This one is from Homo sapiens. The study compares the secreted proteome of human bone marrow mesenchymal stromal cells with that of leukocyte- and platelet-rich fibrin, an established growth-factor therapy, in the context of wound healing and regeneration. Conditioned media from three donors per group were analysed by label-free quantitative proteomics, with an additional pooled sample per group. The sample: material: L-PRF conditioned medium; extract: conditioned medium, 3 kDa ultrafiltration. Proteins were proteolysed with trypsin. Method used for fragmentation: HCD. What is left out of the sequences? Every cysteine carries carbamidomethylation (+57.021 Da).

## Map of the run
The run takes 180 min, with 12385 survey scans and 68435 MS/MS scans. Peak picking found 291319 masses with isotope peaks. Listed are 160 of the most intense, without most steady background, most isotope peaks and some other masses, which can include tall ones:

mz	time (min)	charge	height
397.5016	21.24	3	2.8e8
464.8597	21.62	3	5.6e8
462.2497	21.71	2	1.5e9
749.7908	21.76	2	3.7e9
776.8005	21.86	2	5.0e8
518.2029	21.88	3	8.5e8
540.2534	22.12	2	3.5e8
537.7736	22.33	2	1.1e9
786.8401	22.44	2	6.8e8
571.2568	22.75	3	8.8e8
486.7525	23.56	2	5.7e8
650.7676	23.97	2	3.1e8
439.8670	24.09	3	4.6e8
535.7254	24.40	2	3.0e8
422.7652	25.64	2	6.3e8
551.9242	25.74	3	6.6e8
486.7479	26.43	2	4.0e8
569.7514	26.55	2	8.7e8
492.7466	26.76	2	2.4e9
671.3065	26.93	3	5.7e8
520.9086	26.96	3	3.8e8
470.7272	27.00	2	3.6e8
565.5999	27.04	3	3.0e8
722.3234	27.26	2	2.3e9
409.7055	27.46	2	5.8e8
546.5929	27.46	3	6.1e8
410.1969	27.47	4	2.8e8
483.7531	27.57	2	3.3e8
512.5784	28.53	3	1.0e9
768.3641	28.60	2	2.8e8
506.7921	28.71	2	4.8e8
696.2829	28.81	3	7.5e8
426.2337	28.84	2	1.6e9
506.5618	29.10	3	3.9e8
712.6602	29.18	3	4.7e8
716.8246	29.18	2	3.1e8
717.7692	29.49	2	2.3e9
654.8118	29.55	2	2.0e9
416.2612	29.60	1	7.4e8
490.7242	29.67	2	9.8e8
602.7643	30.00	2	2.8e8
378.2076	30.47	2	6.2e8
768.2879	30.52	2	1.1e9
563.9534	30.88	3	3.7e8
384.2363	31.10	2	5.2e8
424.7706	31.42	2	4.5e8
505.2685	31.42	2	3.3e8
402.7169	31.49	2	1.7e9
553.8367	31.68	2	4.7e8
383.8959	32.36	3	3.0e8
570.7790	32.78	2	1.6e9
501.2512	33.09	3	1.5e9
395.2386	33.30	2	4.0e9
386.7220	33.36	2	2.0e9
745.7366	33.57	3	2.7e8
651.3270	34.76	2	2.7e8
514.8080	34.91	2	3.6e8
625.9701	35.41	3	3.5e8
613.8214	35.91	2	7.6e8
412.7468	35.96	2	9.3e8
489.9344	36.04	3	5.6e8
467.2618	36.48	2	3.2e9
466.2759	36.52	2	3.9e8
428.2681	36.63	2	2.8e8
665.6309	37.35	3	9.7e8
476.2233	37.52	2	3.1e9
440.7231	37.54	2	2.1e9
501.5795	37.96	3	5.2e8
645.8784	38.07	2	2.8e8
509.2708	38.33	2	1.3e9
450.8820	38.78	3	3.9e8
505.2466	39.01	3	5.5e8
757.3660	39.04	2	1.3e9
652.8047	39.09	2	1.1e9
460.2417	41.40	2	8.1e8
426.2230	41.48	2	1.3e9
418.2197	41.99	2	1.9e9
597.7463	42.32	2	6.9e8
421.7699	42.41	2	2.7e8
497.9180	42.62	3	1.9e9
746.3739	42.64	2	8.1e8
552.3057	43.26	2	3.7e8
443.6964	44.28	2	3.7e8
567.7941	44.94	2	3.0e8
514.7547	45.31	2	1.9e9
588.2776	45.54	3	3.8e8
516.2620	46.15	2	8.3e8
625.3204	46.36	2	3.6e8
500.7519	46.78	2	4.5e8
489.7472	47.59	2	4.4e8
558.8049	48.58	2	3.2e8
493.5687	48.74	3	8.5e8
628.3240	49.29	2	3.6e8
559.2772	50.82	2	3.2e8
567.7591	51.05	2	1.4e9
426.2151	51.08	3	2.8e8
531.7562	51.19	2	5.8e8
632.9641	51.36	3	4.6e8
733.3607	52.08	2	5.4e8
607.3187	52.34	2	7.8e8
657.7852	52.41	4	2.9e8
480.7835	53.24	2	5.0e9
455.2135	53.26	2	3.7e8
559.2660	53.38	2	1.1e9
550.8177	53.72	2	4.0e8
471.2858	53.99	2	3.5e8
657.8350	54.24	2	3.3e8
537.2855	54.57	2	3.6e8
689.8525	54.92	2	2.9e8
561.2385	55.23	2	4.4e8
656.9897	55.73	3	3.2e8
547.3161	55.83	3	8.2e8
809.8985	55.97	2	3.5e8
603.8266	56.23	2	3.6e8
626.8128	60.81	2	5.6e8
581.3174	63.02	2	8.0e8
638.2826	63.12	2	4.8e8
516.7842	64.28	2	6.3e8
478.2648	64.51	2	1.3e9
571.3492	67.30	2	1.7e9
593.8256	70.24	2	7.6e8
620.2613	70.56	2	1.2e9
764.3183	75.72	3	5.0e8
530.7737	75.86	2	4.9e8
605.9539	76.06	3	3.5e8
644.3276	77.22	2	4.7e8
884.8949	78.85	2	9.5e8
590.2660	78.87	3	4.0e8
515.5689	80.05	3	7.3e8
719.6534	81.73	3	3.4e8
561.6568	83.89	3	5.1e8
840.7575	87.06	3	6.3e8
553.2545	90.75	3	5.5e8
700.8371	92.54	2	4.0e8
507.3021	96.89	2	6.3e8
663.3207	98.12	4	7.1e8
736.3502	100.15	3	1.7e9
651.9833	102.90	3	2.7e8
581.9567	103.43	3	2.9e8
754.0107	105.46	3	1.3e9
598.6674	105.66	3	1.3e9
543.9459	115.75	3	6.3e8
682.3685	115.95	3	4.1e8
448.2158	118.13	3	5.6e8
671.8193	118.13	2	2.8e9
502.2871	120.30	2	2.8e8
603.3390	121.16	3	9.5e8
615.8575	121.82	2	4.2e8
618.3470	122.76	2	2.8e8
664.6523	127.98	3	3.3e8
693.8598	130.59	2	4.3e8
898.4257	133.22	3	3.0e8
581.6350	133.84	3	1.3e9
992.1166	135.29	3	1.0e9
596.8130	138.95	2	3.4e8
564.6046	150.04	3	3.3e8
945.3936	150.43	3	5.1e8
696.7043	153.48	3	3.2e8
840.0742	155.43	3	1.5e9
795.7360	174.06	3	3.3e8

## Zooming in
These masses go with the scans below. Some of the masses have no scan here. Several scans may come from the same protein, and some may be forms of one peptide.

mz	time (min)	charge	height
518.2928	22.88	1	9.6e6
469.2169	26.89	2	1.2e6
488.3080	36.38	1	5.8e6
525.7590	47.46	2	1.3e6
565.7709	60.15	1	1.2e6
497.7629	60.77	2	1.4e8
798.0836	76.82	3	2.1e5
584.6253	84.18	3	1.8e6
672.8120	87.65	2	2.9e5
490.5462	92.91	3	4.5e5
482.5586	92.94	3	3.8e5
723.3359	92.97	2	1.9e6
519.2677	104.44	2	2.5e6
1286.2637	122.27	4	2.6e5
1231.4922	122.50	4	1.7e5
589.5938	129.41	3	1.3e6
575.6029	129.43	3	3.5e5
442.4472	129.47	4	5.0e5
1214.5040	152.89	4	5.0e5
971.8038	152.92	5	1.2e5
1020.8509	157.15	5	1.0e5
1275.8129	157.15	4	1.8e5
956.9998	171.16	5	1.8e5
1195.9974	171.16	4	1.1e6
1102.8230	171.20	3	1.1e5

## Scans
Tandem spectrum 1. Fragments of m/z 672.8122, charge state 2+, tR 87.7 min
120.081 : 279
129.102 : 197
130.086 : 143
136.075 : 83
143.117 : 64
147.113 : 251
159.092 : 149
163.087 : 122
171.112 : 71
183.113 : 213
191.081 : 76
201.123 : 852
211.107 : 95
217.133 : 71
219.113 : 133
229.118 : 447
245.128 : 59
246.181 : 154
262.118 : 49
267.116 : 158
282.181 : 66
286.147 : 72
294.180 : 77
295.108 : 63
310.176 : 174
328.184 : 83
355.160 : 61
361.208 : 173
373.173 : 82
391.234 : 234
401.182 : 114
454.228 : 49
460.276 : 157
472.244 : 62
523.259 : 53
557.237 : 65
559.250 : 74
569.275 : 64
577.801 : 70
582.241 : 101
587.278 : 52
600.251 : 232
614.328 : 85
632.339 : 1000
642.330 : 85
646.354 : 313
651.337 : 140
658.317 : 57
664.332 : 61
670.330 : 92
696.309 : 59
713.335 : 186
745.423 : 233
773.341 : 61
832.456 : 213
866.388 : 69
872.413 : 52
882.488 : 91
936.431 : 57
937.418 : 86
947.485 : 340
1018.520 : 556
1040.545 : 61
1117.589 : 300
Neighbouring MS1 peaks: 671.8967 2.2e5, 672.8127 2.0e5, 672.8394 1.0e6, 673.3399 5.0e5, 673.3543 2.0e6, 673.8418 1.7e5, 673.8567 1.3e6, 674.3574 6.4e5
Annotated peaks:
147.113: y1 +K
866.388: y7
937.418: y8 +A
295.108: b2 +YM
129.102: y1-H2O
130.086: y1-NH3
373.173: y3-H2O
587.278: y5-NH3
936.431: b8-H2O
267.116: a2
120.081: immonium F
136.075: immonium Y
Rank 1: YMLAFDVNDEK - 70%; another sequence or form - 30%

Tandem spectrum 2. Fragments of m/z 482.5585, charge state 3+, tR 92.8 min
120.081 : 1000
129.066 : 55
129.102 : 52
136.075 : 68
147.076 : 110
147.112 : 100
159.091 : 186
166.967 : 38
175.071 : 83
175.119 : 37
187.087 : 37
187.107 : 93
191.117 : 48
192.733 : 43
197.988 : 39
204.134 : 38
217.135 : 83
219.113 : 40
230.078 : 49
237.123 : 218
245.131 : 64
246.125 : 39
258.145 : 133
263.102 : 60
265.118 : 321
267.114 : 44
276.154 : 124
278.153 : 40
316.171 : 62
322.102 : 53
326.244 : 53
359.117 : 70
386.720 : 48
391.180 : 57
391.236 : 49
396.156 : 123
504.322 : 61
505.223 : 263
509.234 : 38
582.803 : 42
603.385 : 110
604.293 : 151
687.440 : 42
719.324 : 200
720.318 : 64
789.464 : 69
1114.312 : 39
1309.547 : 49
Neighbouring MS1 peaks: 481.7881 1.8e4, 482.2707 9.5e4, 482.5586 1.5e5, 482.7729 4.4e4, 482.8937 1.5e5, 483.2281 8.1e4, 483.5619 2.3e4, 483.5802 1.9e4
Annotated peaks:
147.112: y1 +K
276.154: y2 +E
391.180: y3 +D
505.223: y4 +N
604.293: y5 +V
719.324: y6 +D
265.118: b2 +TY
396.156: b3 +M
509.234: b4 +L
129.102: y1-H2O
258.145: y2-H2O
187.087: y3-H2O^2+
237.123: a2
191.117: AF-CO internal
217.135: ML-CO internal
219.113: AF internal
230.078: ND internal
245.131: ML internal
263.102: FD internal
359.117: NDE internal
120.081: immonium F
136.075: immonium Y
Rank 1: TYMLAFDVNDEK - 99%

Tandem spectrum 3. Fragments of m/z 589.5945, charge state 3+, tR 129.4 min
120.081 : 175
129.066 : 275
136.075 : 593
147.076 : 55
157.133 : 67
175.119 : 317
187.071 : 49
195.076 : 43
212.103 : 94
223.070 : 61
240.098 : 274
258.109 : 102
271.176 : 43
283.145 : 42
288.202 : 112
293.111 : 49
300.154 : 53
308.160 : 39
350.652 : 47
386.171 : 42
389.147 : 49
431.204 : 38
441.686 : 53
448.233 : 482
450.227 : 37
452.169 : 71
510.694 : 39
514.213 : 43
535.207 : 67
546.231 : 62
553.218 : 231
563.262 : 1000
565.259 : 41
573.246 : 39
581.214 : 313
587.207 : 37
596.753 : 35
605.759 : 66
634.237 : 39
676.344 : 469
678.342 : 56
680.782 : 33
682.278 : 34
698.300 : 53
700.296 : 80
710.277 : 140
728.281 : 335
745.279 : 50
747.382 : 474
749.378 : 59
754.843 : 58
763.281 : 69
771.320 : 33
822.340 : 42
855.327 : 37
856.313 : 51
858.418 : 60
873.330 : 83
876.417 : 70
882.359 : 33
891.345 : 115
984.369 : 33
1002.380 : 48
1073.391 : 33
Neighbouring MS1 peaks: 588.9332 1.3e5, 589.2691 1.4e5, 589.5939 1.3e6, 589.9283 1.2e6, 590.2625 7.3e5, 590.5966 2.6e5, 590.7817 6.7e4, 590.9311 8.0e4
Annotated peaks:
175.119: y1 +R
288.202: y2 +L
448.233: y3 +C
563.262: y4 +D
676.344: y5 +L
747.382: y6 +A
876.417: y7 +E
258.109: b2 +EQ
581.214: b5 +LGE[Cation:Al]
728.281: b6 +F
891.345: b7 +Y
271.176: y2-NH3
431.204: y3-NH3
546.231: y4-NH3
858.418: y7-H2O
240.098: b2-H2O
710.277: b6-H2O
873.330: b7-H2O
1002.380: b8-H2O
553.218: a5
293.111: YE internal
300.154: ALD internal
389.147: LDC internal
452.169: QLGE[Cation:Al] internal
120.081: immonium F
136.075: immonium Y
Rank 1: EQLGEFYEALDCLR + an aluminium ion in place of three protons (+23.958 Da) (site open) - 90%

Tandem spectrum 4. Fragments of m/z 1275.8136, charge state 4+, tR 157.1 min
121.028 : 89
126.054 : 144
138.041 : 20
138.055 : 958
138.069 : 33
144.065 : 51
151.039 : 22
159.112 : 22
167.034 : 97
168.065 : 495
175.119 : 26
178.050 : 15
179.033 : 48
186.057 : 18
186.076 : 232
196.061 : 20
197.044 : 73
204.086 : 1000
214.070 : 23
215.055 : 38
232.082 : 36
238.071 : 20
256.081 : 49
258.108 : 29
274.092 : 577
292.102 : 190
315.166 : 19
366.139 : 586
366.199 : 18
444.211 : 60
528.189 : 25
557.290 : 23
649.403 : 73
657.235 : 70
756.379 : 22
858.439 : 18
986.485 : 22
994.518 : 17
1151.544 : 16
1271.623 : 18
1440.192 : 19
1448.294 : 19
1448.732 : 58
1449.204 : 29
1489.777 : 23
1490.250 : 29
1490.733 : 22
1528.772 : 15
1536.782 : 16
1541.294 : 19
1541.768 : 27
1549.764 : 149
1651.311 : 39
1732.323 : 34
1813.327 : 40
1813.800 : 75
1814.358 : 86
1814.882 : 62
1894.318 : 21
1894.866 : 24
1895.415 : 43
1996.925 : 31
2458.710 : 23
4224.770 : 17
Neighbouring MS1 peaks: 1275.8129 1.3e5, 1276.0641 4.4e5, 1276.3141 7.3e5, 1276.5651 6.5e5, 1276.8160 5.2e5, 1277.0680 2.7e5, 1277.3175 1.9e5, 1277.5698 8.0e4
Annotated peaks:
175.119: y1 +R
649.403: y5
994.518: y8 +TED
315.166: b3 +SVQ
444.211: b4 +E
557.290: b5 +I
756.379: b7 +QA
986.485: b9-H2O
159.112: a2
138.055: HexNAc fragment oxonium
144.065: HexNAc fragment oxonium
168.065: HexNAc-2H2O oxonium
186.076: HexNAc-H2O oxonium
204.086: HexNAc oxonium
274.092: NeuAc-H2O oxonium
292.102: NeuAc oxonium
366.139: HexHexNAc oxonium
528.189: Hex2HexNAc oxonium
657.235: HexHexNAcNeuAc oxonium
1549.764: Y1^2+
1651.311: Y2^2+
1732.323: Y3^2+
258.108: QE internal
Rank 1: SVQEIQATFFYFTPN[Glycan:HexNAc4Hex5NeuAc2]KTEDTIFLR - 90%

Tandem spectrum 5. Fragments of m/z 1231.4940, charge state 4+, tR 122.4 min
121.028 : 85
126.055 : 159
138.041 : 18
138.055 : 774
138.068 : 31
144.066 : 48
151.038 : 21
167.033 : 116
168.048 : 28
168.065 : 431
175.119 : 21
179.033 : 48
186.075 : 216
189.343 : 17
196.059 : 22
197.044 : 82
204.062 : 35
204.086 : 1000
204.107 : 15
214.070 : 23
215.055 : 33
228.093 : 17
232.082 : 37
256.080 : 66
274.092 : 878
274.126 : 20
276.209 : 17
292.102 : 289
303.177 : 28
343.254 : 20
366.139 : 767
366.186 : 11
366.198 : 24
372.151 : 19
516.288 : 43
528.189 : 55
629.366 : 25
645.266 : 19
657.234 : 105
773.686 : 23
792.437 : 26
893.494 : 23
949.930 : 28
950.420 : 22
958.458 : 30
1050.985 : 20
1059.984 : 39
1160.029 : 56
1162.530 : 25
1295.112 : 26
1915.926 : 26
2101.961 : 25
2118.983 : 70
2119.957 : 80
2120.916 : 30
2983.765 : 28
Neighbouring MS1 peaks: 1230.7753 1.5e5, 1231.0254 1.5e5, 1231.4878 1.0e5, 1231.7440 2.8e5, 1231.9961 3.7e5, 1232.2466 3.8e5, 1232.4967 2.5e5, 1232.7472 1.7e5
Annotated peaks:
175.119: y1 +R
303.177: y2 +Q
516.288: y4 +NV
792.437: y6 +YL
372.151: b3 +QDQ
645.266: b5 +CI
138.055: HexNAc fragment oxonium
144.066: HexNAc fragment oxonium
168.065: HexNAc-2H2O oxonium
186.075: HexNAc-H2O oxonium
204.086: HexNAc oxonium
274.092: NeuAc-H2O oxonium
292.102: NeuAc oxonium
366.139: HexHexNAc oxonium
528.189: Hex2HexNAc oxonium
657.234: HexHexNAcNeuAc oxonium
958.458: Y0^2+
1059.984: Y1^2+
2118.983: Y1
Rank 1: QDQCIYNTTYLNVQR with an N-glycan of about 3007 Da, composition not settled - 90%

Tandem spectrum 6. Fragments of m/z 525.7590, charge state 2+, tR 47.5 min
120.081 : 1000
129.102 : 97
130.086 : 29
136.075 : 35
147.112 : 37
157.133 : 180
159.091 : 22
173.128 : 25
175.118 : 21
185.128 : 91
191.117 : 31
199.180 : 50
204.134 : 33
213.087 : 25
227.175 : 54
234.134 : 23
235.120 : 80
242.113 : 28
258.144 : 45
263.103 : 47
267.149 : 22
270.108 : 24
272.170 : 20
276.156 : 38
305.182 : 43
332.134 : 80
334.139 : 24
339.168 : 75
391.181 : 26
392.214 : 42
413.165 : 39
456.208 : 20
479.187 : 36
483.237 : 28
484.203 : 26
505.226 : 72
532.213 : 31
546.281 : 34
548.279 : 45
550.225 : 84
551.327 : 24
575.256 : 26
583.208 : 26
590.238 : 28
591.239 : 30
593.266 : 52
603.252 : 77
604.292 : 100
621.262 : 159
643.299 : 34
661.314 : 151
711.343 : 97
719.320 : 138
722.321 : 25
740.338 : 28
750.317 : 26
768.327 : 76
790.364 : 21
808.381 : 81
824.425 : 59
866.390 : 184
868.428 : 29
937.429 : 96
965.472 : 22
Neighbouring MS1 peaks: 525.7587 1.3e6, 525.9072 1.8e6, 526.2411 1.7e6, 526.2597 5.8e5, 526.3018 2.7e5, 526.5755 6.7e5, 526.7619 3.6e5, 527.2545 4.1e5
Relative to scan 2, the neutral mass is about 395.15 Da lighter. The peaks in common include scan 2's y1, y2, y3, y4, y5 and y6.
Annotated peaks:
147.112: y1 +K
276.156: y2 +E
391.181: y3 +D
505.226: y4 +N
604.292: y5 +V
719.320: y6 +D
866.390: y7 +F
937.429: y8 +A
185.128: b2 +LA
129.102: y1-H2O
130.086: y1-NH3
258.144: y2-H2O
643.299: b6-NH3
157.133: a2
263.103: FD internal
334.139: AFD internal
120.081: immonium F
Rank 1: LAFDVNDEK - 99%

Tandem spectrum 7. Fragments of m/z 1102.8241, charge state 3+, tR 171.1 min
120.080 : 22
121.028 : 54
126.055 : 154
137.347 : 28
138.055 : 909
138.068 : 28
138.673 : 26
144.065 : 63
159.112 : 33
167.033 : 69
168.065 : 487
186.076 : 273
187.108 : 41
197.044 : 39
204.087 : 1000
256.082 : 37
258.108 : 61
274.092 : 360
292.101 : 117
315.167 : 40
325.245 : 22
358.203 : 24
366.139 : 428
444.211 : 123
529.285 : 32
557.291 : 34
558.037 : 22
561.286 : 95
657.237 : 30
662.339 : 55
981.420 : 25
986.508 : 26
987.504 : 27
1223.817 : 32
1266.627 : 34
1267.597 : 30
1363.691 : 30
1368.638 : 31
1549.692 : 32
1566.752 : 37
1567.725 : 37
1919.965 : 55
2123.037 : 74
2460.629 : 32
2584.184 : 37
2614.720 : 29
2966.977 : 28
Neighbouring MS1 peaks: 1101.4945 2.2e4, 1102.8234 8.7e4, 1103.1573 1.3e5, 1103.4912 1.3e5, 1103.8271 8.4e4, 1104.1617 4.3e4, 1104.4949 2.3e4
Annotated peaks:
358.203: y3 +PNK
1363.691: y11
187.108: b2 +SV
315.167: b3 +Q
444.211: b4 +E
557.291: b5 +I
986.508: b9-H2O
159.112: a2
138.055: HexNAc fragment oxonium
144.065: HexNAc fragment oxonium
168.065: HexNAc-2H2O oxonium
186.076: HexNAc-H2O oxonium
204.087: HexNAc oxonium
274.092: NeuAc-H2O oxonium
292.101: NeuAc oxonium
366.139: HexHexNAc oxonium
657.237: HexHexNAcNeuAc oxonium
1919.965: Y0
2123.037: Y1
258.108: QE internal
120.080: immonium F
987.504: b9-H2O iso1
Rank 1: SVQEIQATFFYFTPN[Glycan:HexNAc3Hex3NeuAc1]K - 90%

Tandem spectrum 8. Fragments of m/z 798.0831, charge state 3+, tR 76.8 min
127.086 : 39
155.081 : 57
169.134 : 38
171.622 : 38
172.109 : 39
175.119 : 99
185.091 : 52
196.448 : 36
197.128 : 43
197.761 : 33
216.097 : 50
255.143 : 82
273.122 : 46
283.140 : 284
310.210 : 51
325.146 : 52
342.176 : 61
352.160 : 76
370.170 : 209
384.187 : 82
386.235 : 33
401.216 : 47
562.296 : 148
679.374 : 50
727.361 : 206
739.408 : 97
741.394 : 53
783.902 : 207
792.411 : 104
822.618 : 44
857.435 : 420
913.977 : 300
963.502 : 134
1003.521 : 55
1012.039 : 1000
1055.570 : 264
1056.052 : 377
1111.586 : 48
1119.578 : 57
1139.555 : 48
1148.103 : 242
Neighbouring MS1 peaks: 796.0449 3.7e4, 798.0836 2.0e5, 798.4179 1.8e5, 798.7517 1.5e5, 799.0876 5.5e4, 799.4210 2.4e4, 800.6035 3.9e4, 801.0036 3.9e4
Annotated peaks:
175.119: y1 +R
963.502: y17^2+
1012.039: y18^2+ +P
1055.570: y19^2+ +S
1119.578: y20^2+ +Q
1148.103: y21^2+ +G
155.081: b2 +PG
283.140: b3 +Q
370.170: b4 +S
273.122: y2-NH3
1003.521: y18-NH3^2+
352.160: b4-H2O
127.086: a2
255.143: a3
342.176: a4
792.411: precursor-NH3^3+
185.091: SP internal
216.097: QS internal
Rank 1: PGQSPQLLIYLM[Oxidation]STRASGVSDR - 90%

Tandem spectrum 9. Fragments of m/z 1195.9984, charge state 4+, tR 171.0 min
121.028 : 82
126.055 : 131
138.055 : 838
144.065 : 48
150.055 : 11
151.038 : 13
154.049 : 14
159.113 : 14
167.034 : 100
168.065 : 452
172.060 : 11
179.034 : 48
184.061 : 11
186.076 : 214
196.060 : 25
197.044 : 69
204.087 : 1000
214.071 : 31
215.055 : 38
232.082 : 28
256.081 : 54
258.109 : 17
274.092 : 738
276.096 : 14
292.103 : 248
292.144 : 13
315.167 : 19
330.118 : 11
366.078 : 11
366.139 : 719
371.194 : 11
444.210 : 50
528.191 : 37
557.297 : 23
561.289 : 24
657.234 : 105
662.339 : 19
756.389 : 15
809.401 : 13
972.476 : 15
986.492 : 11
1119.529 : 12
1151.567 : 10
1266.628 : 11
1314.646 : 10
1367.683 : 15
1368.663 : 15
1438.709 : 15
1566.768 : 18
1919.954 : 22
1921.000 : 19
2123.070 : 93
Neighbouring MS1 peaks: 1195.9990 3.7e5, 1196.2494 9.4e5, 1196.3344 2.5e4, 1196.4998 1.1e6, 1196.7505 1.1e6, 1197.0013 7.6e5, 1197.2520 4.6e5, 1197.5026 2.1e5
Annotated peaks:
315.167: b3 +SVQ
444.210: b4 +E
557.297: b5 +I
756.389: b7 +QA
1151.567: b10 +TFF
1314.646: b11 +Y
986.492: b9-H2O
159.113: a2
138.055: HexNAc fragment oxonium
144.065: HexNAc fragment oxonium
168.065: HexNAc-2H2O oxonium
186.076: HexNAc-H2O oxonium
204.087: HexNAc oxonium
274.092: NeuAc-H2O oxonium
292.103: NeuAc oxonium
366.139: HexHexNAc oxonium
528.191: Hex2HexNAc oxonium
657.234: HexHexNAcNeuAc oxonium
1919.954: Y0
2123.070: Y1
258.109: QE internal
371.194: QEI internal
Rank 1: SVQEIQATFFYFTPN[Glycan:HexNAc5Hex6NeuAc3]K - 90%

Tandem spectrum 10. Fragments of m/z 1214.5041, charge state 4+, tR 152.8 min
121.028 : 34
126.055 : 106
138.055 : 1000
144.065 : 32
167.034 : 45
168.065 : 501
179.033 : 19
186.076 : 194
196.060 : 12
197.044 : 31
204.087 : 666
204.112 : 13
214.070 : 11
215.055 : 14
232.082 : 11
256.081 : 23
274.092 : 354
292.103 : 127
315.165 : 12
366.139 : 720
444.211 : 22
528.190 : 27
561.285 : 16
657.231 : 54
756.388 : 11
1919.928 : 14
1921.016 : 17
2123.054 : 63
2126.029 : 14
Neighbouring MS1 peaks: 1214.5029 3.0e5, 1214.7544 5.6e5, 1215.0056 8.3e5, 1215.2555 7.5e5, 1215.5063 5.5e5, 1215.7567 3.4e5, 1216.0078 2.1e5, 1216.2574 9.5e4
Annotated peaks:
315.165: b3 +SVQ
444.211: b4 +E
756.388: b7 +IQA
138.055: HexNAc fragment oxonium
144.065: HexNAc fragment oxonium
168.065: HexNAc-2H2O oxonium
186.076: HexNAc-H2O oxonium
204.087: HexNAc oxonium
274.092: NeuAc-H2O oxonium
292.103: NeuAc oxonium
366.139: HexHexNAc oxonium
528.190: Hex2HexNAc oxonium
657.231: HexHexNAcNeuAc oxonium
1919.928: Y0
2123.054: Y1
Rank 1: SVQEIQATFFYFTPN[Glycan:HexNAc6Hex7NeuAc2]K - 90%

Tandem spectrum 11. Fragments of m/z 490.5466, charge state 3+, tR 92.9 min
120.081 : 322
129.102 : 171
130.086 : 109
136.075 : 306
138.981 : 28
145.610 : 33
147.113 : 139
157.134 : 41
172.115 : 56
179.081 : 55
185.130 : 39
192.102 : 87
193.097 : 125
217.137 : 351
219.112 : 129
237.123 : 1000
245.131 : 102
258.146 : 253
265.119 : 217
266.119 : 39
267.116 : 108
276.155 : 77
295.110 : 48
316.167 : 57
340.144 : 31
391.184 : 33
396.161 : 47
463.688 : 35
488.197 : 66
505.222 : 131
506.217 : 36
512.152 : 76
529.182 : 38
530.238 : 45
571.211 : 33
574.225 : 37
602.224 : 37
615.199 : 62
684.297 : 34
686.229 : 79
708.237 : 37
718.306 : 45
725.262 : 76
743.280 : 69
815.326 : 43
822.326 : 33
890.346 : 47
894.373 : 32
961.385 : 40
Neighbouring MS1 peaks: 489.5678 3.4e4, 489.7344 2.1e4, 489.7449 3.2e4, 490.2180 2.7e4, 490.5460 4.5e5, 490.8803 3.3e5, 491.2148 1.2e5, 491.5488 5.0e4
Compared with scan 2, this peptide measures about 23.96 Da heavier. Shared peaks include that scan's b2, b3, y1, y2, y3 and y4. Moved by the same mass: that scan's y6 to 743.280.
Annotated peaks:
147.113: y1 +K
276.155: y2 +E
391.184: y3 +D
505.222: y4 +N
743.280: y6 +D[Cation:Al]V
890.346: y7 +F
961.385: y8 +A
265.119: b2 +TY
396.161: b3 +M
129.102: y1-H2O
130.086: y1-NH3
258.146: y2-H2O
488.197: y4-NH3
725.262: y6-H2O
237.123: a2
157.134: LA-CO internal
185.130: LA internal
217.137: ML-CO internal
219.112: AF internal
245.131: ML internal
267.116: YM-CO internal
295.110: YM internal
316.167: MLA internal
120.081: immonium F
136.075: immonium Y
Rank 1: TYMLAFDVNDEK plus an aluminium ion in place of three protons (+23.958 Da), site not determined - 90%

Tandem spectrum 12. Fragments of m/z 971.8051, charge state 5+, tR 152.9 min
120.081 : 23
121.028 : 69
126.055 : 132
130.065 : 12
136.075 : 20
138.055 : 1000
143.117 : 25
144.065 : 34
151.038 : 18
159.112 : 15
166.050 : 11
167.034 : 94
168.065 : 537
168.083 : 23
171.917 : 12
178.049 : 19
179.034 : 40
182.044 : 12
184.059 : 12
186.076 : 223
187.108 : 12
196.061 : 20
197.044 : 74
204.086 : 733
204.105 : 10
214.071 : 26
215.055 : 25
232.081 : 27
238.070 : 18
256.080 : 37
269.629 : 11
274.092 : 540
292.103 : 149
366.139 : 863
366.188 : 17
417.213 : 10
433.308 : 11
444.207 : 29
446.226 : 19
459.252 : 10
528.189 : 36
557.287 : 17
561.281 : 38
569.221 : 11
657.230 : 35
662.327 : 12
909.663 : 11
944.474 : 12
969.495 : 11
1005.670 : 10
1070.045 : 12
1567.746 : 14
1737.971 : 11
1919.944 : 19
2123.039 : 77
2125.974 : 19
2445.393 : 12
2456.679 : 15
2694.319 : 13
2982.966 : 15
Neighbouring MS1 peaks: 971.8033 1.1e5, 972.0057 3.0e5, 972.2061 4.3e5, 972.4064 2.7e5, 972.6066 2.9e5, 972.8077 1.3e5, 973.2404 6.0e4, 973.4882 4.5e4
Annotated peaks:
459.252: y4
187.108: b2 +SV
444.207: b4 +QE
557.287: b5 +I
159.112: a2
138.055: HexNAc fragment oxonium
144.065: HexNAc fragment oxonium
168.065: HexNAc-2H2O oxonium
186.076: HexNAc-H2O oxonium
204.086: HexNAc oxonium
274.092: NeuAc-H2O oxonium
292.103: NeuAc oxonium
366.139: HexHexNAc oxonium
528.189: Hex2HexNAc oxonium
657.230: HexHexNAcNeuAc oxonium
1919.944: Y0
2123.039: Y1
120.081: immonium F
136.075: immonium Y
Rank 1: SVQEIQATFFYFTPN[Glycan:HexNAc6Hex7NeuAc2]K - 90%

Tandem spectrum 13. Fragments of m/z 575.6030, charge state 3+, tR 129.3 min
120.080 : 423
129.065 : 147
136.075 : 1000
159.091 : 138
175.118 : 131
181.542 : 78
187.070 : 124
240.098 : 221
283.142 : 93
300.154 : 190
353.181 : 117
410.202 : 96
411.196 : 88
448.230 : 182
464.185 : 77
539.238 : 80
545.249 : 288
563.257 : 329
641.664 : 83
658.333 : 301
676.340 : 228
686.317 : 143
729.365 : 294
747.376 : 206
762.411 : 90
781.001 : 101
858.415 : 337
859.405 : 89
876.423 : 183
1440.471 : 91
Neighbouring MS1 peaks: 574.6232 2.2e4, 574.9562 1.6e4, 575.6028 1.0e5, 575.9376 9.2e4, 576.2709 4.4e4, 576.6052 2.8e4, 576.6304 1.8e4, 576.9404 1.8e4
Against scan 3, the neutral mass is about 41.97 Da lighter. The peaks in common include that scan's y1, y3, y4, y5, y6 and y7. Shifted by that mass: scan 3's b5 to 539.238, b6 to 686.317.
Annotated peaks:
175.118: y1 +R
448.230: y3 +CL
563.257: y4 +D
676.340: y5 +L
747.376: y6 +A
876.423: y7 +E
240.098: b2 +[Glu->pyro-Glu]-EQ
353.181: b3 +L
410.202: b4 +G
539.238: b5 +E
686.317: b6 +F
545.249: y4-H2O
658.333: y5-H2O
729.365: y6-H2O
858.415: y7-H2O
859.405: y7-NH3
187.070: GE internal
300.154: LGE internal
120.080: immonium F
136.075: immonium Y
Rank 1: [Glu->pyro-Glu]-EQLGEFYEALDCLR - 70%; another sequence or form - 30%

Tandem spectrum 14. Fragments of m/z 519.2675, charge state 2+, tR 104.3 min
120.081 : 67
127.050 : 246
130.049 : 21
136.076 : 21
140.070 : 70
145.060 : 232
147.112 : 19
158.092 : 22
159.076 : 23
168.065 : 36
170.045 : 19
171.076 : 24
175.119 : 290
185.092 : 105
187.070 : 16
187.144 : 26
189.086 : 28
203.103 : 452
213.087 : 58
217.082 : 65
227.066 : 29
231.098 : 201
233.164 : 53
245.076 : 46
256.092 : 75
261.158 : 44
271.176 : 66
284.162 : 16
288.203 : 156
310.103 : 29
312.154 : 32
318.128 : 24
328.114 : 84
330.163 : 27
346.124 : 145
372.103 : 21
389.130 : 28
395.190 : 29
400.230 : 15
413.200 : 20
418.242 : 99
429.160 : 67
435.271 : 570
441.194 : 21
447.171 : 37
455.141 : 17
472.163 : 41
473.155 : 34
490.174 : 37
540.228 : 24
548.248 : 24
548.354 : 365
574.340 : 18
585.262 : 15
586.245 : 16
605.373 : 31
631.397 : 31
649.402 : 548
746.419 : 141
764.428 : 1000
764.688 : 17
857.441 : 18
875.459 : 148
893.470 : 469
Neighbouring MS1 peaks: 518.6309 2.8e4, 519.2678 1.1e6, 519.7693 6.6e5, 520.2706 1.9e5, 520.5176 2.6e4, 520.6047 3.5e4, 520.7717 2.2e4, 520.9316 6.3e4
Annotated peaks:
175.119: y1 +R
288.203: y2 +L
435.271: y3 +F
548.354: y4 +I
649.402: y5 +T
764.428: y6 +D
893.470: y7 +E
145.060: b1 +[Carbamyl]-T
389.130: b3 +ED
490.174: b4 +T
158.092: y1-NH3
271.176: y2-NH3
418.242: y3-NH3
631.397: y5-H2O
746.419: y6-H2O
875.459: y7-H2O
256.092: b2-H2O
472.163: b4-H2O
189.086: DT-CO internal
217.082: DT internal
227.066: ED-H2O internal
233.164: IF-CO internal
245.076: ED internal
261.158: IF internal
312.154: DTI-H2O internal
328.114: EDT-H2O internal
330.163: DTI internal
346.124: EDT internal
120.081: immonium F
Rank 1: [Carbamyl]-TEDTIFLR - 90%

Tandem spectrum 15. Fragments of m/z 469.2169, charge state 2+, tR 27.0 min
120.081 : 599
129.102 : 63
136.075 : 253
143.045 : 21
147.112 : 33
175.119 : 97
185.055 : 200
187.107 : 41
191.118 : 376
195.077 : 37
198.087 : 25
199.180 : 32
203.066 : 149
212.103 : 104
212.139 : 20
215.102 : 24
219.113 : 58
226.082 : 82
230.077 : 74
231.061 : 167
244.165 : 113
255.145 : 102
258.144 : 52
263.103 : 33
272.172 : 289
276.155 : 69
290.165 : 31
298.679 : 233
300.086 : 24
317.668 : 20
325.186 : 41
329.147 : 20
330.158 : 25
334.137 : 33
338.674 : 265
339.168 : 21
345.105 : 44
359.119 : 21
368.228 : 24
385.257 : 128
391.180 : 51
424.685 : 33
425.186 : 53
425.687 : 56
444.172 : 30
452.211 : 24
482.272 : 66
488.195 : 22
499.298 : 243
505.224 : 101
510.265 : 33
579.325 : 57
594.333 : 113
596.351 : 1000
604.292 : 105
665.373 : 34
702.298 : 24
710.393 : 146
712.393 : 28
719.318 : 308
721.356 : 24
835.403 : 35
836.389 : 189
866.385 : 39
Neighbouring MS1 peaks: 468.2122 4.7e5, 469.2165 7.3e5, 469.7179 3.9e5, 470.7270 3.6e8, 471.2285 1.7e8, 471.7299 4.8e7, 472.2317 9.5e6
Relative to scan 6, this peptide measures about 113.08 Da lighter. The peaks in common include that scan's y1, y2, y3, y4, y5, y6 and y7.
Annotated peaks:
147.112: y1 +K
276.155: y2 +E
391.180: y3 +D
505.224: y4 +N
604.292: y5 +V
719.318: y6 +D
866.385: y7 +F
219.113: b2 +AF
334.137: b3 +D
129.102: y1-H2O
258.144: y2-H2O
488.195: y4-NH3
702.298: y6-NH3
425.186: y7-NH3^2+
191.118: a2
329.147: DVN internal
359.119: NDE internal
444.172: DVND internal
120.081: immonium F
425.687: y7-NH3^2+ iso1
Rank 1: AFDVNDEK - 99%

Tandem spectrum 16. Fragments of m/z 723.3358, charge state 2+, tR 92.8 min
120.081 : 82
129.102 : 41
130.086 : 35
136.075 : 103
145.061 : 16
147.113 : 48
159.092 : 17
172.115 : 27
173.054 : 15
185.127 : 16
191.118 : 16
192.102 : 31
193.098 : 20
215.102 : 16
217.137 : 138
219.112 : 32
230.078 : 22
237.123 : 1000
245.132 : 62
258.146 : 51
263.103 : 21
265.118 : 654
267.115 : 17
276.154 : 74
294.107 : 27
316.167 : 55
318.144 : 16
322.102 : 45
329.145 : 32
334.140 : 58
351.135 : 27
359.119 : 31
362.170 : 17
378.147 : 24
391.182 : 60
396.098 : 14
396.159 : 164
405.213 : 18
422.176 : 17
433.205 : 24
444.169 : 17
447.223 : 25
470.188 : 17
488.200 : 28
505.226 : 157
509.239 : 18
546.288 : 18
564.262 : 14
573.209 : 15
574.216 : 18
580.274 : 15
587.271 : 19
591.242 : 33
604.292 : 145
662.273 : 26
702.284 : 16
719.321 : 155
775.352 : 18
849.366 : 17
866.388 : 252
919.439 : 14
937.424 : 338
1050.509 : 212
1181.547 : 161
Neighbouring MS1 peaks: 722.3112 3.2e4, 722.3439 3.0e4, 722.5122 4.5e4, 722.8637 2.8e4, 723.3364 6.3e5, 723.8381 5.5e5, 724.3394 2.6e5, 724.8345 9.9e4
The same neutral mass as scan 2, in a different charge state and at about the same time. Shared peaks include scan 2's b3, b4, y1, y2, y3, y4, y5 and y6.
Annotated peaks:
147.113: y1 +K
276.154: y2 +E
391.182: y3 +D
505.226: y4 +N
604.292: y5 +V
719.321: y6 +D
866.388: y7 +F
937.424: y8 +A
1050.509: y9 +L
1181.547: y10 +M
265.118: b2 +TY
396.159: b3 +M
509.239: b4 +L
580.274: b5 +A
129.102: y1-H2O
130.086: y1-NH3
258.146: y2-H2O
488.200: y4-NH3
587.271: y5-NH3
849.366: y7-NH3
378.147: b3-H2O
237.123: a2
185.127: LA internal
191.118: AF-CO internal
215.102: DV internal
217.137: ML-CO internal
219.112: AF internal
230.078: ND internal
245.132: ML internal
263.103: FD internal
316.167: MLA internal
329.145: DVN internal
334.140: AFD internal
359.119: NDE internal
362.170: FDV internal
433.205: AFDV internal
444.169: DVND internal
447.223: LAFD internal
120.081: immonium F
136.075: immonium Y
Rank 1: TYMLAFDVNDEK - 99%

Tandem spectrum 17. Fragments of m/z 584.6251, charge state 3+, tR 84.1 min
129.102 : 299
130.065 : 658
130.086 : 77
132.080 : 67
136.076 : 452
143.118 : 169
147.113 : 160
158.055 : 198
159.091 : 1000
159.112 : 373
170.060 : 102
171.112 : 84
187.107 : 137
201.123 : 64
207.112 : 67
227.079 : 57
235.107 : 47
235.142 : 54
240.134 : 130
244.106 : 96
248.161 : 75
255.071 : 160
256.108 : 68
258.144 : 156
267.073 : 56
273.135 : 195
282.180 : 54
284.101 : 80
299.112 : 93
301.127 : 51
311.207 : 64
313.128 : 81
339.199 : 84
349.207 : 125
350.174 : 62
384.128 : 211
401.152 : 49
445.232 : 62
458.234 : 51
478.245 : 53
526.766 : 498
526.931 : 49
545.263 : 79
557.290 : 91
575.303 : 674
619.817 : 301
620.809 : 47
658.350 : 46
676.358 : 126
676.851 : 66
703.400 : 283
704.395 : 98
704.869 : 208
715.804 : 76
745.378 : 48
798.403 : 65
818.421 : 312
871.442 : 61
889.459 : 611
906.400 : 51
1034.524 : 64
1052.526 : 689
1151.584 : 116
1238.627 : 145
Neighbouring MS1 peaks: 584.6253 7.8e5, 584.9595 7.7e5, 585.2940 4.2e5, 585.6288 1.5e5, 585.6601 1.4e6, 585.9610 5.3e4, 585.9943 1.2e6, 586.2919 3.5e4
Annotated peaks:
147.113: y1 +K
248.161: y2 +T
349.207: y3 +T
478.245: y4 +E
575.303: y5 +P
703.400: y6 +K
818.421: y7 +D
889.459: y8 +A
445.232: y8^2+
1052.526: y9 +Y
526.766: y9^2+
1151.584: y10 +V
1238.627: y11 +S
619.817: y11^2+
676.358: y12^2+ +L
704.869: y13^2+ +G
158.055: b1 +[Carbamyl]-N
401.152: b3 +WG
129.102: y1-H2O
130.086: y1-NH3
557.290: y5-H2O
871.442: y8-H2O
1034.524: y9-H2O
384.128: b3-NH3
143.118: GL-CO internal
159.112: SV-CO internal
171.112: GL internal
187.107: SV internal
201.123: LS internal
207.112: YA-CO internal
235.107: YA internal
240.134: GLS-H2O internal
244.106: WG internal
258.144: GLS internal
136.076: immonium Y
159.091: immonium W
Rank 1: [Carbamyl]-NWGLSVYADKPETTK - 85%; another sequence or form - 15%

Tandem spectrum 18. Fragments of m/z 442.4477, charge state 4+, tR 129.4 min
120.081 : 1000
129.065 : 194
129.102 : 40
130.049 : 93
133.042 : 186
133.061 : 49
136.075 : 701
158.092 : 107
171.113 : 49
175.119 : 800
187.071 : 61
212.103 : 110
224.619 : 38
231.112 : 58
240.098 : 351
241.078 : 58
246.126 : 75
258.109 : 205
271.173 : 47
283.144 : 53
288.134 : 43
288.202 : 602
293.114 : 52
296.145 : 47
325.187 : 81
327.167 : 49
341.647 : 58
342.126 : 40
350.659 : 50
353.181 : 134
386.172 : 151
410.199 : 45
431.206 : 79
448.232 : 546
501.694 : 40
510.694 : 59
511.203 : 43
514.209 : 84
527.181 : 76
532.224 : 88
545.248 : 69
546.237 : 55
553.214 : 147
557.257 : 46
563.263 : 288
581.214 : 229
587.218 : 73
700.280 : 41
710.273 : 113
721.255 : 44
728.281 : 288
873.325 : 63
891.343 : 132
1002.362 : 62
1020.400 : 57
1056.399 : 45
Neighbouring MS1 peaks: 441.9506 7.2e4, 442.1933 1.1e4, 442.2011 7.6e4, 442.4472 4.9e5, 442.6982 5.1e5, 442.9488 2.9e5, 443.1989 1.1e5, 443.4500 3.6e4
The same neutral mass as scan 3, at another charge and at about the same time. The peaks in common include scan 3's b2, b5, b6, b7, y1, y2, y3 and y4.
Annotated peaks:
175.119: y1 +R
288.202: y2 +L
448.232: y3 +C
224.619: y3^2+
563.263: y4 +D
258.109: b2 +EQ
581.214: b5 +LGE[Cation:Al]
728.281: b6 +F
891.343: b7 +Y
1020.400: b8 +E
158.092: y1-NH3
271.173: y2-NH3
431.206: y3-NH3
545.248: y4-H2O
546.237: y4-NH3
240.098: b2-H2O
241.078: b2-NH3
353.181: b3-H2O
410.199: b4-H2O
710.273: b6-H2O
873.325: b7-H2O
171.113: LG internal
293.114: YE internal
120.081: immonium F
133.042: immonium C(cam)
136.075: immonium Y
Rank 1: EQLGEFYEALDCLR and an aluminium ion in place of three protons (+23.958 Da), position not fixed by the fragments - 90%

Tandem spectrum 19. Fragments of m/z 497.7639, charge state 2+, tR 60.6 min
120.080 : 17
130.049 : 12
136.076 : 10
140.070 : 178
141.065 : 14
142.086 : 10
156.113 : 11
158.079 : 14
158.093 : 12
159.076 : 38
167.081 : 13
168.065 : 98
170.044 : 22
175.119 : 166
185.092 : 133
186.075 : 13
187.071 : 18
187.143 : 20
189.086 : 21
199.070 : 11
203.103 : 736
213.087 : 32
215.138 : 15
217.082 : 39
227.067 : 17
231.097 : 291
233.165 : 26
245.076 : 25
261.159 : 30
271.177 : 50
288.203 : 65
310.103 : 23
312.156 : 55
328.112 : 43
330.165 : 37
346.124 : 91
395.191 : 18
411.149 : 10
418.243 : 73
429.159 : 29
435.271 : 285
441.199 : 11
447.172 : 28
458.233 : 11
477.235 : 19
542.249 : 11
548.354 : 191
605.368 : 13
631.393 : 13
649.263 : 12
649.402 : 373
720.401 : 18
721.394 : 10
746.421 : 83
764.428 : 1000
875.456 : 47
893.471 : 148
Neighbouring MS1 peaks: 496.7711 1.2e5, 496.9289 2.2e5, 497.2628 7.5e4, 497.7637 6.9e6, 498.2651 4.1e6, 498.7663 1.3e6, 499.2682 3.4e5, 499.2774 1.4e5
Against scan 14, the neutral mass is about 43.01 Da lighter. The peaks in common include scan 14's y1, y2, y3, y4, y5, y6 and y7. Shifted by that mass: scan 14's b3 to 346.124, b4 to 447.172.
Annotated peaks:
175.119: y1 +R
288.203: y2 +L
435.271: y3 +F
548.354: y4 +I
649.402: y5 +T
764.428: y6 +D
893.471: y7 +E
231.097: b2 +TE
346.124: b3 +D
447.172: b4 +T
158.093: y1-NH3
271.177: y2-NH3
418.243: y3-NH3
631.393: y5-H2O
746.421: y6-H2O
875.456: y7-H2O
213.087: b2-H2O
328.112: b3-H2O
429.159: b4-H2O
542.249: b5-H2O
203.103: a2
187.143: TI-CO internal
189.086: DT-CO internal
199.070: DT-H2O internal
215.138: TI internal
217.082: DT internal
227.067: ED-H2O internal
233.165: IF-CO internal
245.076: ED internal
261.159: IF internal
312.156: DTI-H2O internal
330.165: DTI internal
477.235: DTIF internal
120.080: immonium F
Rank 1: TEDTIFLR - 99%

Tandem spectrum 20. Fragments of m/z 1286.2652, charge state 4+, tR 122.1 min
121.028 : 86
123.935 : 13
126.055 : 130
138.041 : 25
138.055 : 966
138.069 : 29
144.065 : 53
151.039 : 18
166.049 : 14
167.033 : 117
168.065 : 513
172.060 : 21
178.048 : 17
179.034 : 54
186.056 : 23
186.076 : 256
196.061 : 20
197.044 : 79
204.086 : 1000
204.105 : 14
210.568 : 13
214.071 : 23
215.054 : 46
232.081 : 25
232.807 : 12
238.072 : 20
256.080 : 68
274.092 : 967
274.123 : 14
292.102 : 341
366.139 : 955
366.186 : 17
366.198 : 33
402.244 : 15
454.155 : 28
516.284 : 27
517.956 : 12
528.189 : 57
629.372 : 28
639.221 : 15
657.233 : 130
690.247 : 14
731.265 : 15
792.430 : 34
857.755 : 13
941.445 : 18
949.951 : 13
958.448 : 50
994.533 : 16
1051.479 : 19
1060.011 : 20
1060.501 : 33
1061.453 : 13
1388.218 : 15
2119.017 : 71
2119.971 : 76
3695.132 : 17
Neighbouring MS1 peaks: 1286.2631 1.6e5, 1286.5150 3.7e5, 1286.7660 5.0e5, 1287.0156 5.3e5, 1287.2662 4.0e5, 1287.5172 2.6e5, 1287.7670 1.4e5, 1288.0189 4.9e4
Annotated peaks: none made
Rank 1: none found

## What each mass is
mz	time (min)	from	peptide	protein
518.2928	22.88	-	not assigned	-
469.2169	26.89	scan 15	AFDVNDEK	ORM1
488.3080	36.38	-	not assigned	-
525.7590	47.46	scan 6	LAFDVNDEK	ORM1
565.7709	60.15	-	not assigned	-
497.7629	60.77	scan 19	TEDTIFLR	ORM1 (or a close relative)
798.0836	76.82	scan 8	PGQSPQLLIYLM[Oxidation]STRASGVSDR	-
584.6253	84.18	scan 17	[Carbamyl]-NWGLSVYADKPETTK	ORM1
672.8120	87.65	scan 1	YMLAFDVNDEK (uncertain)	ORM1, if the peptide is right
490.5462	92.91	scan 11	TYMLAFDVNDEK with an aluminium ion in place of three protons (+23.958 Da) (unlocalised)	ORM1
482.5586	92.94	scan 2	TYMLAFDVNDEK	ORM1
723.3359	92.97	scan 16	TYMLAFDVNDEK	ORM1
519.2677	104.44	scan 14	[Carbamyl]-TEDTIFLR	ORM1 (or a close relative)
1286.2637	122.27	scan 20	not assigned	-
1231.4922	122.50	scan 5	QDQCIYNTTYLNVQR carrying about 3007 Da of N-glycan of unsettled composition	ORM1
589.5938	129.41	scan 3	EQLGEFYEALDCLR and an aluminium ion in place of three protons (+23.958 Da), position not fixed by the fragments	ORM1
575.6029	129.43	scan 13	[Glu->pyro-Glu]-EQLGEFYEALDCLR (uncertain)	ORM1, if the peptide is right
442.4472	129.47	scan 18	EQLGEFYEALDCLR, carrying an aluminium ion in place of three protons (+23.958 Da) at an undetermined site	ORM1
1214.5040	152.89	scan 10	SVQEIQATFFYFTPN[Glycan:HexNAc6Hex7NeuAc2]K	ORM1 (or a close relative)
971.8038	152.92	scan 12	SVQEIQATFFYFTPN[Glycan:HexNAc6Hex7NeuAc2]K	ORM1 (or a close relative)
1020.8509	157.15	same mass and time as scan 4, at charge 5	SVQEIQATFFYFTPN[Glycan:HexNAc4Hex5NeuAc2]KTEDTIFLR	ORM1 (or a close relative)
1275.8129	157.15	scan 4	SVQEIQATFFYFTPN[Glycan:HexNAc4Hex5NeuAc2]KTEDTIFLR	ORM1 (or a close relative)
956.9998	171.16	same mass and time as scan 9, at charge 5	SVQEIQATFFYFTPN[Glycan:HexNAc5Hex6NeuAc3]K	ORM1 (or a close relative)
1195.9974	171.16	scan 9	SVQEIQATFFYFTPN[Glycan:HexNAc5Hex6NeuAc3]K	ORM1 (or a close relative)
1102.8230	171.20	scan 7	SVQEIQATFFYFTPN[Glycan:HexNAc3Hex3NeuAc1]K	ORM1 (or a close relative)

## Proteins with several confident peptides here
- Scans 2, 3, 4, 5, 6, 7, 9, 10, 11, 12, 14, 15, 16, 17, 18 and 19: 9 peptides of Alpha-1-acid glycoprotein 1 (ORM1, P02763). These scans cover residues 58-81, 87-101 and 127-167 of its 201 residues. 3 of the peptides could also come from a close relative. Scans 1 and 13 may belong here too.